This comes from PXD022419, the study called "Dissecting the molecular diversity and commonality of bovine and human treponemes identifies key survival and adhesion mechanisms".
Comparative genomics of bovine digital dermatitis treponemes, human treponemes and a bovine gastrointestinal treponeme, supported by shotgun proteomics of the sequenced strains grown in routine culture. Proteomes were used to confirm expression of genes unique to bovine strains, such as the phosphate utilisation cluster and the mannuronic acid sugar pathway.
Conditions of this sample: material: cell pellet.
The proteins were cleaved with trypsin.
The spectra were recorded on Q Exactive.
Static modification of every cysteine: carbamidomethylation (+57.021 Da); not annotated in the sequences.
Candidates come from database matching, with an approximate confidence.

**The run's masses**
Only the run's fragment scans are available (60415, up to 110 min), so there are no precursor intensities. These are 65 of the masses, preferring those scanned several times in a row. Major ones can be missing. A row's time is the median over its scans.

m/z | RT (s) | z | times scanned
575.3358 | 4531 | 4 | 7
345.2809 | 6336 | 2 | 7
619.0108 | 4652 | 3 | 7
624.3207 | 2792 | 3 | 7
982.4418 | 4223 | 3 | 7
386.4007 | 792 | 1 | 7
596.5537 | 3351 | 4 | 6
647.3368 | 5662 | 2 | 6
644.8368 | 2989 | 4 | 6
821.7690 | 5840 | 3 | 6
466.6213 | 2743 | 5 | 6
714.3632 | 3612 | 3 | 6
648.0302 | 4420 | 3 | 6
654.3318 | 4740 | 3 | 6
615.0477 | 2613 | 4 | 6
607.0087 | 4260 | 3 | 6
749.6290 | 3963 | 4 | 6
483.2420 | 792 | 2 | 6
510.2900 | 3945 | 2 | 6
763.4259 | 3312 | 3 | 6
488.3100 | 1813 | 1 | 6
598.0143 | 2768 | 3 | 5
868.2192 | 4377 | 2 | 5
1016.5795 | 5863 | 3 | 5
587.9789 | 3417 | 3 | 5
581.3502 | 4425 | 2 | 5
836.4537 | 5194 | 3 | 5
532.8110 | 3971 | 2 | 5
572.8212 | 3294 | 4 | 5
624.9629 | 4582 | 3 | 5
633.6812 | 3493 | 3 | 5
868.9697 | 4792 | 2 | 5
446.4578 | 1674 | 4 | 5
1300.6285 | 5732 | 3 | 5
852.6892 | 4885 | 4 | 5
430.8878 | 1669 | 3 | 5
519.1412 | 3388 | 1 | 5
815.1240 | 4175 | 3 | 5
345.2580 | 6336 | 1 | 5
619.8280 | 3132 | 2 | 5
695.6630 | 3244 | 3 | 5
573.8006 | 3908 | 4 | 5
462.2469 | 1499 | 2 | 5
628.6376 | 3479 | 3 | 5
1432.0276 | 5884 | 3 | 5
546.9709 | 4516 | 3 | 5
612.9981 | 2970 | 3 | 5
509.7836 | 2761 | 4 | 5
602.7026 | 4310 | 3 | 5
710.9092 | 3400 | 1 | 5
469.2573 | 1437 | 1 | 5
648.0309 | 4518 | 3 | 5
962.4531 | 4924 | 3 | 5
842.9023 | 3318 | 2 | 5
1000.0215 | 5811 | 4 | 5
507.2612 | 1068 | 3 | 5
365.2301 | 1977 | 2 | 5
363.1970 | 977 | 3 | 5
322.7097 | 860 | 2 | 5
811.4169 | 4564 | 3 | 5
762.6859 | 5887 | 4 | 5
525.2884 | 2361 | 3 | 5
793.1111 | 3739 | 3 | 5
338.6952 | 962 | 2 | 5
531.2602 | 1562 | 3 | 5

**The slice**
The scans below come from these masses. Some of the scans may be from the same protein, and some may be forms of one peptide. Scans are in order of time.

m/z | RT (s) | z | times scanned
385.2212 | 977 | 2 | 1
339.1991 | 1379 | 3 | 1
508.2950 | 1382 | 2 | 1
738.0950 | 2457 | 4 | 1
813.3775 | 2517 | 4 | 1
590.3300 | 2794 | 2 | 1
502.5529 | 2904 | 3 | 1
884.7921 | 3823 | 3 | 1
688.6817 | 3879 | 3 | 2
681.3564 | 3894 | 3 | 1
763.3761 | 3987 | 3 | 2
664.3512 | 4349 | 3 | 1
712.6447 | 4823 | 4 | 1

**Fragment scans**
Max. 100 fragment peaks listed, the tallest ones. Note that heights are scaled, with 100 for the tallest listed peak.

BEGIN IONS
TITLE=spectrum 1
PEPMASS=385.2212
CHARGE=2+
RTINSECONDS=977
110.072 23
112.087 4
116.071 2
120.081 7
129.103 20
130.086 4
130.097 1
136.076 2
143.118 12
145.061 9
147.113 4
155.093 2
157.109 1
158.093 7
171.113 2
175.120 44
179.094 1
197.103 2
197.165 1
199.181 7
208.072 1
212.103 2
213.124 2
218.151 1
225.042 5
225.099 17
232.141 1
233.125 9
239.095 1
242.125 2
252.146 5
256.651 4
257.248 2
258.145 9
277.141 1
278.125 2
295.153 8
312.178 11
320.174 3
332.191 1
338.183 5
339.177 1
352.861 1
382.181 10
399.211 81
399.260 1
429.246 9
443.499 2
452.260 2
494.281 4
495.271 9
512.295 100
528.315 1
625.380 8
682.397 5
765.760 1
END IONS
Likeliest peptide: SGIISHR (99%)
Identified fragments: H immonium (110.07) | R-NH3 immonium (112.09) | GI-CO internal (143.12) | b2 (145.06) | y1-H2O (157.11) | y1-NH3 (158.09) | GI internal (171.11) | y1 (175.12) | SH-CO internal (197.10) | SH internal (225.10) | y4++ (256.65) | b3 (258.15) | y2-NH3 (295.15) | y2 (312.18) | ISH-H2O internal (320.17) | ISH internal (338.18) | y3-NH3 (382.18) | y3 (399.21) | y4-H2O (494.28) | y4-NH3 (495.27) | y4 (512.30) | y5 (625.38) | y6 (682.40)

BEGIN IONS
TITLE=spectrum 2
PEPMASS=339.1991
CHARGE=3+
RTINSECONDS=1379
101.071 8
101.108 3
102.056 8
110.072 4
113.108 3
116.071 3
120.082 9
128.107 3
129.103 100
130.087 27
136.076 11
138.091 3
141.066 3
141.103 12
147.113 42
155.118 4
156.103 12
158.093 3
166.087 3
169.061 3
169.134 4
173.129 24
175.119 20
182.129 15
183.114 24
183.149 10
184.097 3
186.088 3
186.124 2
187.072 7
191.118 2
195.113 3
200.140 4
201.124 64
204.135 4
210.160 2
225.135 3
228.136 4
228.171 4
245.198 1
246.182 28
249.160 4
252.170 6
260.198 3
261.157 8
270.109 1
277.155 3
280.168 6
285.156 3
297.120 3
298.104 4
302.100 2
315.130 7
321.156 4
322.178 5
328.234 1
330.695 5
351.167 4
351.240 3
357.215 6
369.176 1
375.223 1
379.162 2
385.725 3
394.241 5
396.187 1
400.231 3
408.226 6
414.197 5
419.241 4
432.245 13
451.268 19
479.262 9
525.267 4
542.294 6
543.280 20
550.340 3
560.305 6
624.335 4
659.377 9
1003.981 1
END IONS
Likeliest peptide: DIKVQGEVK (99%)
Identified fragments: Q immonium (101.07) | K immonium (101.11) | E immonium (102.06) | y1-H2O (129.10) | y1-NH3 (130.09) | y1 (147.11) | a2 (201.12) | y2-H2O (228.17) | y2 (246.18) | VQG internal (285.16) | QGE-H2O internal (297.12) | QGE internal (315.13) | b3 (357.22) | y3 (375.22) | y7-NH3++ (385.73) | y7++ (394.24) | VQGE internal (414.20) | y4 (432.25) | y5-H2O (542.29) | y5-NH3 (543.28) | y5 (560.31) | b6-NH3 (624.34) | y6 (659.38)

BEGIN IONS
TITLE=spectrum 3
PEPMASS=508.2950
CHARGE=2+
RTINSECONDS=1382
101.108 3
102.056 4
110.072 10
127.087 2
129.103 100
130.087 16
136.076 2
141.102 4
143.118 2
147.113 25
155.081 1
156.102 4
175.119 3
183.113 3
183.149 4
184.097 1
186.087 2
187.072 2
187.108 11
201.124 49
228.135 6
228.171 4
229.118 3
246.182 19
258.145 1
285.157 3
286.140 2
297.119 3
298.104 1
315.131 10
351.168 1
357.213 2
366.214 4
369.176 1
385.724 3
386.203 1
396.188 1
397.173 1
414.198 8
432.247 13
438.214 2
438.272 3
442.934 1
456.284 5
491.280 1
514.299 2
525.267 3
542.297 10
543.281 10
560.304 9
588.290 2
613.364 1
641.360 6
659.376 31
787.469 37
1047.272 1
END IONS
Same neutral mass as scan 2, in a different charge state and at about the same time. Shared peaks include scan 2's b3, y1, y2, y4, y5 and y6.
Likeliest peptide: DIKVQGEVK (99%)
Identified fragments: K immonium (101.11) | E immonium (102.06) | y1-H2O (129.10) | y1-NH3 (130.09) | y1 (147.11) | QG internal (186.09) | GE internal (187.07) | a2 (201.12) | VQ internal (228.14) | y2-H2O (228.17) | b2 (229.12) | y2 (246.18) | VQG internal (285.16) | GEV internal (286.14) | QGE-H2O internal (297.12) | QGE internal (315.13) | b3 (357.21) | y7-NH3++ (385.72) | VQGE internal (414.20) | y4 (432.25) | b4-H2O (438.27) | b4 (456.28) | y5-H2O (542.30) | y5-NH3 (543.28) | y5 (560.30) | a6 (613.36) | b6 (641.36) | y6 (659.38) | y7 (787.47)

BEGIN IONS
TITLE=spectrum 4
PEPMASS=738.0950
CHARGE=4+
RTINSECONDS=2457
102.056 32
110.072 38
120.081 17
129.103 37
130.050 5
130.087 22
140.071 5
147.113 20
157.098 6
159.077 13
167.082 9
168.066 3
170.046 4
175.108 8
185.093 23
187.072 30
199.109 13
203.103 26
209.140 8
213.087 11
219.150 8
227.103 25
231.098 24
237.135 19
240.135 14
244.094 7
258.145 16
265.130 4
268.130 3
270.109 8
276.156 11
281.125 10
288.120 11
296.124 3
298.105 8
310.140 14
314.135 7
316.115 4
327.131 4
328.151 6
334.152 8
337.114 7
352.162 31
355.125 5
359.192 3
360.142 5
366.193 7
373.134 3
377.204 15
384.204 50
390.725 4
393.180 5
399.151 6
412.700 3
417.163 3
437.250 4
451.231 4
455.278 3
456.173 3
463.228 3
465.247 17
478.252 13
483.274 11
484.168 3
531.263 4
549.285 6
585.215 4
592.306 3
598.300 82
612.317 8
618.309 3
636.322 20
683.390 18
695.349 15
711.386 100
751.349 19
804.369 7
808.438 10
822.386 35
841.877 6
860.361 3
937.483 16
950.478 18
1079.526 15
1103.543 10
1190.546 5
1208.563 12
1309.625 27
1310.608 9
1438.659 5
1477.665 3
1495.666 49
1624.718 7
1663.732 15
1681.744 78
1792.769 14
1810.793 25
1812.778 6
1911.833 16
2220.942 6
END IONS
Likeliest peptide: FVHVDIPETTEGEGETEEKADSATTEK (99%)
Identified fragments: E immonium (102.06) | H immonium (110.07) | F immonium (120.08) | y1-H2O (129.10) | y1-NH3 (130.09) | y1 (147.11) | SA internal (159.08) | TT-CO internal (175.11) | TT-H2O internal (185.09) | EG internal (187.07) | PE-CO internal (199.11) | TT internal (203.10) | VH-CO internal (209.14) | ET-H2O internal (213.09) | a2 (219.15) | PE internal (227.10) | ET internal (231.10) | VH internal (237.14) | GEG internal (244.09) | y2-H2O (258.15) | TEG-H2O internal (270.11) | y2 (276.16) | TEG internal (288.12) | EGE-H2O internal (298.11) | PET-H2O internal (310.14) | EGE internal (316.12) | PET internal (328.15) | HVD internal (352.16) | y3-H2O (359.19) | ETE internal (360.14) | b3-H2O (366.19) | EGEG internal (373.13) | y3 (377.20) | b3 (384.20) | TEGE internal (417.16) | VHVD internal (451.23) | a4 (455.28) | HVDI internal (465.25) | y4 (478.25) | b4 (483.27) | y10-H2O++ (531.26) | y5 (549.29) | b5 (598.30) | y6-H2O (618.31) | y6 (636.32) | a6 (683.39) | b6 (711.39) | y7 (751.35) | y8-H2O (804.37) | b7 (808.44) | y8 (822.39) | b8 (937.48) | y9 (950.48) | y10 (1079.53) | y11-H2O (1190.55) | y11 (1208.56) | y12 (1309.63) | y13 (1438.66) | y14-H2O (1477.67) | y15 (1624.72) | y16-H2O (1663.73) | y16 (1681.74) | y17-H2O (1792.77) | y17 (1810.79) | y18 (1911.83)

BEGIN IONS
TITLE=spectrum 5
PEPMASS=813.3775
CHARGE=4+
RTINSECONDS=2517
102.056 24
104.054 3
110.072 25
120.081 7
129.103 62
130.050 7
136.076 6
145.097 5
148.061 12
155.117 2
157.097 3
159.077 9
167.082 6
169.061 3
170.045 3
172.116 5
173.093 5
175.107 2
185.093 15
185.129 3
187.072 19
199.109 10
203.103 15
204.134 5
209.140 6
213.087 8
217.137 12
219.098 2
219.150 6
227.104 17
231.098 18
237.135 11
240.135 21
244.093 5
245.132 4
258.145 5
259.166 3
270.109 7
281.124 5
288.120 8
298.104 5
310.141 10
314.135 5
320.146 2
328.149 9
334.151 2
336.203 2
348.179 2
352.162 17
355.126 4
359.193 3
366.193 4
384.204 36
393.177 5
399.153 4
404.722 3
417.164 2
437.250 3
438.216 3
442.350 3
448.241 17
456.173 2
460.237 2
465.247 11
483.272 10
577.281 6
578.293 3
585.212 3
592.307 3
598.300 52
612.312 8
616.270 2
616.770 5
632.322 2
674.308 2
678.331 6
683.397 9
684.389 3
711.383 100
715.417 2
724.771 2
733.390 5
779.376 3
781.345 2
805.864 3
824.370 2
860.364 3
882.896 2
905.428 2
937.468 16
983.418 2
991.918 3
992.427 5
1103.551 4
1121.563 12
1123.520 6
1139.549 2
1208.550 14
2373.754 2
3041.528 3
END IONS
Against scan 4, the neutral mass is about 301.13 Da heavier. Recurring here: scan 4's b3, b4, b5 and b6. Shifted by that mass: scan 4's y1 to 448.24 (y4 here), y2 to 577.28 (y5 here), y3 to 678.33 (y6 here), y4 to 779.38 (y7 here), y8 to 1123.52 (y11 here).
Likeliest peptide: FVHVDIPETTEGEGETEEKADSATTEKTAE (99%)
Identified fragments: E immonium (102.06) | H immonium (110.07) | F immonium (120.08) | y1-H2O (130.05) | y1 (148.06) | y2 (219.10) | a2 (219.15) | GEG internal (244.09) | TEG-H2O internal (270.11) | TEG internal (288.12) | PET-H2O internal (310.14) | y3 (320.15) | PET internal (328.15) | VHV internal (336.20) | HVD internal (352.16) | TEK internal (359.19) | b3-H2O (366.19) | b3 (384.20) | b7++ (404.72) | TEGE internal (417.16) | y4 (448.24) | b8-H2O++ (460.24) | HVDI internal (465.25) | b4 (483.27) | y5 (577.28) | b5 (598.30) | y6 (678.33) | b6 (711.38) | y7 (779.38) | y19-NH3++ (983.42) | b10-H2O (1121.56) | y11 (1123.52)

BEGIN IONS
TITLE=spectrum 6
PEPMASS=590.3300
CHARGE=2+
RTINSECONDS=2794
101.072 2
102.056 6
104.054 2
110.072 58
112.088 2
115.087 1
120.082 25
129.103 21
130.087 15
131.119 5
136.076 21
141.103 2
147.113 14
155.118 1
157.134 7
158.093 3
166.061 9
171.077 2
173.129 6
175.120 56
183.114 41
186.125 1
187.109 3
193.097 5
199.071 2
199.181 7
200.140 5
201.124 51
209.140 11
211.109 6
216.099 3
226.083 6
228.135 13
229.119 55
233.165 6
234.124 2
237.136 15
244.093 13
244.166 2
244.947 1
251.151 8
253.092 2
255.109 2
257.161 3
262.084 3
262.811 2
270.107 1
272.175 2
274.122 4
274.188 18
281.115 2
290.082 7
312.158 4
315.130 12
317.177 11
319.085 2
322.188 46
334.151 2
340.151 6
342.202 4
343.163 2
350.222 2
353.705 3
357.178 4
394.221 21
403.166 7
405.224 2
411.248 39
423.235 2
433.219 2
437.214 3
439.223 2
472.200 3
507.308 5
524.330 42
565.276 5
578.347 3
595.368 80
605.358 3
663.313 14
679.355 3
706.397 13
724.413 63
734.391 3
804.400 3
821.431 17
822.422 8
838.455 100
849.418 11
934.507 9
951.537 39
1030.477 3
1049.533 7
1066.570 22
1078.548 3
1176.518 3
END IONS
Likeliest peptide: LDLNEALHVR (99%)
Identified fragments: E immonium (102.06) | H immonium (110.07) | R-NH3 immonium (112.09) | y1-NH3 (158.09) | y1 (175.12) | LN-CO internal (200.14) | a2 (201.12) | HV-CO internal (209.14) | b2-H2O (211.11) | NE-CO internal (216.10) | NE-H2O internal (226.08) | LN internal (228.14) | b2 (229.12) | HV internal (237.14) | NE internal (244.09) | LH internal (251.15) | y2-NH3 (257.16) | y2 (274.19) | NEA internal (315.13) | ALH internal (322.19) | b3 (342.20) | DLN internal (343.16) | LHV internal (350.22) | y6-H2O++ (353.71) | LNE internal (357.18) | y3-NH3 (394.22) | y3 (411.25) | b4-NH3 (439.22) | y4-NH3 (507.31) | y4 (524.33) | y5-NH3 (578.35) | y5 (595.37) | y6-H2O (706.40) | y6 (724.41) | y7-NH3 (821.43) | y7 (838.46) | y8-NH3 (934.51) | y8 (951.54) | y9-NH3 (1049.53) | y9 (1066.57)

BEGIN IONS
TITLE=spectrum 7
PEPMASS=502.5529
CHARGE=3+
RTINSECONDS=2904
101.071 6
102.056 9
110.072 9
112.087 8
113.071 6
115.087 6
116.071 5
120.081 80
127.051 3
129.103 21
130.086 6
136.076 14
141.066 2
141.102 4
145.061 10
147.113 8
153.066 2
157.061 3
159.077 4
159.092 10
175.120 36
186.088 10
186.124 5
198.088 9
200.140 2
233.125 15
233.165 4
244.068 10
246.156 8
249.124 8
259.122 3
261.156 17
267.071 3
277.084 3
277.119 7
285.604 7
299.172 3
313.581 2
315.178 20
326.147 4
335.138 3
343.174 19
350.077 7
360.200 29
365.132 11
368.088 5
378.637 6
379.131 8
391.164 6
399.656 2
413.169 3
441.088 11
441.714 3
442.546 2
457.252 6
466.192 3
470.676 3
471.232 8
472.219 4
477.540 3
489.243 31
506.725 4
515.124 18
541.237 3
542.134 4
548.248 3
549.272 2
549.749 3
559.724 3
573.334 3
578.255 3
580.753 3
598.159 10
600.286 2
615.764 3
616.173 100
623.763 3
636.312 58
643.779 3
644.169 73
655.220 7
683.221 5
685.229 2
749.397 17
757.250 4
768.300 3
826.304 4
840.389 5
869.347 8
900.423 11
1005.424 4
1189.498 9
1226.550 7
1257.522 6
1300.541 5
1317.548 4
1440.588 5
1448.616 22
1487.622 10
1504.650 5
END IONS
Likeliest peptide: not identified

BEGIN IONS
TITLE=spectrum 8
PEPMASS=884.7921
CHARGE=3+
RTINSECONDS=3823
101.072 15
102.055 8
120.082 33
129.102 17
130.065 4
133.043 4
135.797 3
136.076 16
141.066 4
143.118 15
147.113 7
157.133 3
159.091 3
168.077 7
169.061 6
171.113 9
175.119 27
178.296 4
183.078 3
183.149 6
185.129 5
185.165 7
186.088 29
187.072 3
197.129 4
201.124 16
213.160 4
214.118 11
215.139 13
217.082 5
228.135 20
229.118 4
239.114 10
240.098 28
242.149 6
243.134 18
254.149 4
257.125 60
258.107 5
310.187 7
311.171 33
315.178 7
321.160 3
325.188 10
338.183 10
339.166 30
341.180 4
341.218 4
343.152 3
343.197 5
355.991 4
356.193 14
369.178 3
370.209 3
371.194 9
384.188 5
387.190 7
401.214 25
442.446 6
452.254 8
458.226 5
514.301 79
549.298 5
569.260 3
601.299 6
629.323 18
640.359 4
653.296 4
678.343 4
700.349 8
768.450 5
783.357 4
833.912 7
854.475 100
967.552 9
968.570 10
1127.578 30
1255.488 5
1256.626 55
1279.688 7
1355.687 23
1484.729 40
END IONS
Likeliest peptide: QGAVLEAGLTDIEVECLPKDLPER (99%)
Identified fragments: a1 (101.07) | E immonium (102.06) | C(cam) immonium (133.04) | AV-CO internal (143.12) | b2-H2O (168.08) | b2-NH3 (169.06) | AV internal (171.11) | y1 (175.12) | VL-CO internal (185.17) | b2 (186.09) | LT-H2O internal (197.13) | DI-CO internal (201.12) | VL internal (213.16) | LT internal (215.14) | TD internal (217.08) | GAV internal (228.14) | DI internal (229.12) | b3-H2O (239.11) | b3-NH3 (240.10) | AGL internal (242.15) | LE internal (243.13) | b3 (257.13) | EAG internal (258.11) | b4-H2O (338.18) | b4-NH3 (339.17) | PKD internal (341.18) | GAVL internal (341.22) | AGLT internal (343.20) | b4 (356.19) | y6-H2O++ (370.21) | LEAG internal (371.19) | y3-NH3 (384.19) | GLTD internal (387.19) | y3 (401.21) | b5-NH3 (452.25) | y4 (514.30) | y5 (629.32) | y11++ (678.34) | y7 (854.48) | y8 (967.55) | y9 (1127.58) | y10 (1256.63) | y11 (1355.69) | y12 (1484.73)

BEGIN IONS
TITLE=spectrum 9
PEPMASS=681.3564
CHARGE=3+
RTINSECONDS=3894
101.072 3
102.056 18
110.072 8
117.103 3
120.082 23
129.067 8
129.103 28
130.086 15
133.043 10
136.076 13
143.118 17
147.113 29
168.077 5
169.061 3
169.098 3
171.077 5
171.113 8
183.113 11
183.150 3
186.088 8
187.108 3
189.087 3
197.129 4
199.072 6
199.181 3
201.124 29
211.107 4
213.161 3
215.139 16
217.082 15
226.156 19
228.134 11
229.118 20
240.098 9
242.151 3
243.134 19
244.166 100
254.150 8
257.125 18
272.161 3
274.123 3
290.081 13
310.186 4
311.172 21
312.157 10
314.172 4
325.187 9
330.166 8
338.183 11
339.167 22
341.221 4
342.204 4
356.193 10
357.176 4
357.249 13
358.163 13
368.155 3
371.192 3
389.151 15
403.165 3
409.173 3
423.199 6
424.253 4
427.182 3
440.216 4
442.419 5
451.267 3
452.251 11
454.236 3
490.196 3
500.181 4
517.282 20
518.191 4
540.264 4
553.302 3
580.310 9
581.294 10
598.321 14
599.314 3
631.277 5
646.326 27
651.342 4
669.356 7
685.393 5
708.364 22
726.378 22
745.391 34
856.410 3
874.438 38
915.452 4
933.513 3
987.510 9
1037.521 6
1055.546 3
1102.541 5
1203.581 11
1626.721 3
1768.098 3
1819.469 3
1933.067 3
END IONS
Relative to scan 8, this peptide measures about 610.31 Da lighter. Recurring here: scan 8's b2, b3 and b4. Moved by the same mass: scan 8's y7 to 244.17 (y2 here), y8 to 357.25 (y3 here), y9 to 517.28 (y4 here), y10 to 646.33 (y5 here), y11 to 745.39 (y6 here).
Likeliest peptide: QGAVLEAGLTDIEVECLPK (99%)
Identified fragments: a1 (101.07) | E immonium (102.06) | GA internal (129.07) | y1-H2O (129.10) | y1-NH3 (130.09) | C(cam) immonium (133.04) | AV-CO internal (143.12) | y1 (147.11) | b2-H2O (168.08) | b2-NH3 (169.06) | AV internal (171.11) | b2 (186.09) | TD-CO internal (189.09) | LT-H2O internal (197.13) | TD-H2O internal (199.07) | DI-CO internal (201.12) | VL internal (213.16) | LT internal (215.14) | TD internal (217.08) | y2-H2O (226.16) | GAV internal (228.13) | DI internal (229.12) | b3-NH3 (240.10) | AGL internal (242.15) | LE internal (243.13) | y2 (244.17) | GLT-H2O internal (254.15) | b3 (257.13) | GLT internal (272.16) | CL internal (274.12) | EC internal (290.08) | LTD-H2O internal (312.16) | LEA internal (314.17) | LTD internal (330.17) | b4-H2O (338.18) | b4-NH3 (339.17) | GAVL internal (341.22) | VLE internal (342.20) | b4 (356.19) | y3 (357.25) | DIE internal (358.16) | LEAG internal (371.19) | VEC internal (389.15) | ECL internal (403.17) | b5-H2O (451.27) | b5-NH3 (452.25) | y4 (517.28) | EVEC internal (518.19) | b6-H2O (580.31) | b6-NH3 (581.29) | b6 (598.32) | y5 (646.33) | b7-H2O (651.34) | b7 (669.36) | b8-H2O (708.36) | b8 (726.38) | y6 (745.39) | y7 (874.44) | y8 (987.51) | b11-H2O (1037.52) | b11 (1055.55) | y9 (1102.54) | y10 (1203.58)

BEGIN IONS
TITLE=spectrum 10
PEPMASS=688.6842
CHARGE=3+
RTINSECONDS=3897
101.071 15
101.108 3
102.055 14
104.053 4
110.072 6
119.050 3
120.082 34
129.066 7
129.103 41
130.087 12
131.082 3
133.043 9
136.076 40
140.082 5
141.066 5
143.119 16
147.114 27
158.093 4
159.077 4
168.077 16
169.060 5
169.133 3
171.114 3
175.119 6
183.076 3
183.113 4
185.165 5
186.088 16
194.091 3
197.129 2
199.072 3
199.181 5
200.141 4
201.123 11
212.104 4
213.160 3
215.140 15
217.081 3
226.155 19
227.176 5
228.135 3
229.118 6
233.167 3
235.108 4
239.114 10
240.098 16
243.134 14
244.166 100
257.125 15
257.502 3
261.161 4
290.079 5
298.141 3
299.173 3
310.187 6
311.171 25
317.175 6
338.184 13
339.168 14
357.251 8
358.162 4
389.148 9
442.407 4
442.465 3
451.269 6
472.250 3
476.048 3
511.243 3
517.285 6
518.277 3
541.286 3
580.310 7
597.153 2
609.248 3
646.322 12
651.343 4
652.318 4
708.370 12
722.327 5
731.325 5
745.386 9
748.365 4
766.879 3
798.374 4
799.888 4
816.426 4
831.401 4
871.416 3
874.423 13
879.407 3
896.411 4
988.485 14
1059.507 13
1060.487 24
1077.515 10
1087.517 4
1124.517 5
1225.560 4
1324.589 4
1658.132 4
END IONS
Against scan 9, the neutral mass is about 21.98 Da heavier. Recurring here: that scan's b3, y1, y2, y3, y4, y5, y6 and y7. Shifted by that mass: that scan's b11 to 1077.52, y9 to 1124.52, y10 to 1225.56.
Likeliest peptide: QGAVLEAGLTDIEVECLPK plus a sodium ion in place of a proton (+21.982 Da), site not determined (90%)
Identified fragments: a1 (101.07) | K immonium (101.11) | E immonium (102.06) | GA internal (129.07) | y1-H2O (129.10) | y1-NH3 (130.09) | C(cam) immonium (133.04) | AV-CO internal (143.12) | y1 (147.11) | a2 (158.09) | b2-H2O (168.08) | b2-NH3 (169.06) | AV internal (171.11) | VL-CO internal (185.17) | b2 (186.09) | LT-H2O internal (197.13) | EV-CO internal (201.12) | VL internal (213.16) | LT internal (215.14) | y2-H2O (226.16) | GAV internal (228.14) | EV internal (229.12) | b3-H2O (239.11) | b3-NH3 (240.10) | LE internal (243.13) | y2 (244.17) | b3 (257.13) | EC internal (290.08) | b4-H2O (338.18) | b4-NH3 (339.17) | y3 (357.25) | EVE internal (358.16) | VEC internal (389.15) | b5-H2O (451.27) | y4 (517.29) | b6-H2O (580.31) | y5 (646.32) | b7-H2O (651.34) | b7-NH3 (652.32) | b8-H2O (708.37) | y6 (745.39) | y14++ (798.37) | y7 (874.42) | b11-H2O (1059.51) | b11-NH3 (1060.49) | b11 (1077.52) | y9 (1124.52) | y10 (1225.56)

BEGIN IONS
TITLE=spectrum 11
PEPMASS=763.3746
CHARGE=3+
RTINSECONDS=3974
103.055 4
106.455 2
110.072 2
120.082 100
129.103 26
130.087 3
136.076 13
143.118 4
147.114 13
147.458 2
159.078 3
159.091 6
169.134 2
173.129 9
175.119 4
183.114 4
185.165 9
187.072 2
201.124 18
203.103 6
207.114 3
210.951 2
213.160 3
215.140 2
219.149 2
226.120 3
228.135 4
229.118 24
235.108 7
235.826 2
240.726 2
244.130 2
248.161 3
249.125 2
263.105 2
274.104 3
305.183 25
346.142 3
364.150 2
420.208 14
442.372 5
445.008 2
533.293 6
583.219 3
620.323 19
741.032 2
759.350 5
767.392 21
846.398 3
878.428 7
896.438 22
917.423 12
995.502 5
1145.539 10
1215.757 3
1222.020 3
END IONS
Likeliest peptide: unidentified
Seems to contain ions of: LNASDKETGLDFVEFSLDGTK [z=3] - y1 (147.11) | b2 (228.14) | y2 (248.16) | y3 (305.18) | y4 (420.21) | y5 (533.29) | y6 (620.32) | y7 (767.39) | y8 (896.44) | y9 (995.50)

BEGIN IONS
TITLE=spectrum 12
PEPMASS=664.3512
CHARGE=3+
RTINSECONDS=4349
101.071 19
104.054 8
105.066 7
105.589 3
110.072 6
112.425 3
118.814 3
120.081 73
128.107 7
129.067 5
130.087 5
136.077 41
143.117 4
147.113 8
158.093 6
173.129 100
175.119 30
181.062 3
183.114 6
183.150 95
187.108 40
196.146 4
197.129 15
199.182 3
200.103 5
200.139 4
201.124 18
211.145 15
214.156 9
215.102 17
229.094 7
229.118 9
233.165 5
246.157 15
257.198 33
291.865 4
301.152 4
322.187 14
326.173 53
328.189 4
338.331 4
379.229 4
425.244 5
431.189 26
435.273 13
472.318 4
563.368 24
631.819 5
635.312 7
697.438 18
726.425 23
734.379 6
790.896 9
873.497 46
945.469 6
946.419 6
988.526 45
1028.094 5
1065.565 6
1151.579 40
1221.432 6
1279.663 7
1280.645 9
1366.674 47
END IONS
Likeliest peptide: SIPIDVSQYDFYKLFR (99%)
Identified fragments: Q immonium (101.07) | F immonium (120.08) | Y immonium (136.08) | y1-NH3 (158.09) | a2 (173.13) | y1 (175.12) | b2-H2O (183.11) | IP-CO internal (183.15) | VS internal (187.11) | b2 (201.12) | IP internal (211.15) | DV internal (215.10) | ID internal (229.12) | y2 (322.19) | PID internal (326.17) | IDV internal (328.19) | y3 (435.27) | y4 (563.37) | y9-NH3++ (631.82) | y5 (726.43) | y12++ (790.90) | y6 (873.50) | y7 (988.53) | y8 (1151.58) | y9 (1279.66) | y10 (1366.67)

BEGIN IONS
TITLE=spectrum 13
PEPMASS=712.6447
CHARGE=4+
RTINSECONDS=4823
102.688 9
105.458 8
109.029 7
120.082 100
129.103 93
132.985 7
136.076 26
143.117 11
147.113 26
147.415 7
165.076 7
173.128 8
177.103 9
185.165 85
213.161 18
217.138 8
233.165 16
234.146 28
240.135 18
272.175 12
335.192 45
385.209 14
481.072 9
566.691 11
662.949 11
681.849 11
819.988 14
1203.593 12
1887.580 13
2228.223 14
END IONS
Likeliest peptide: unassigned

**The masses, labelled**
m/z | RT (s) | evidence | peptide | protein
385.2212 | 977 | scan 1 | SGIISHR | Calcium/sodium antiporter (A0A0B7GS60)
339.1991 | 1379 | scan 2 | DIKVQGEVK | rplY
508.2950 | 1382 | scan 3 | DIKVQGEVK | rplY
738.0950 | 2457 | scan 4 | FVHVDIPETTEGEGETEEKADSATTEK | rplY
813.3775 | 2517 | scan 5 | FVHVDIPETTEGEGETEEKADSATTEKTAE | rplY
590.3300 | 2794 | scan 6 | LDLNEALHVR | rplY
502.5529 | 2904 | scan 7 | no label | -
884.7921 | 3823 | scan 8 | QGAVLEAGLTDIEVECLPKDLPER | rplY
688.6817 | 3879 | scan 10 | QGAVLEAGLTDIEVECLPK, carrying a sodium ion in place of a proton (+21.982 Da) at an undetermined site | rplY
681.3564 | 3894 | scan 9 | QGAVLEAGLTDIEVECLPK | rplY
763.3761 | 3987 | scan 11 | no label | -
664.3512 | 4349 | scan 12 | SIPIDVSQYDFYKLFR | rplY
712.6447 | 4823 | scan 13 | no label | -

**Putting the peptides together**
- Scans 2, 3, 4, 5, 6, 8, 9, 10 and 12: 7 peptides of Large ribosomal subunit protein bL25 (rplY, A0A0B7GS07, Treponema phagedenis). These scans cover residues 39-54, 119-142, 150-168 and 182-211 of its 211 residues.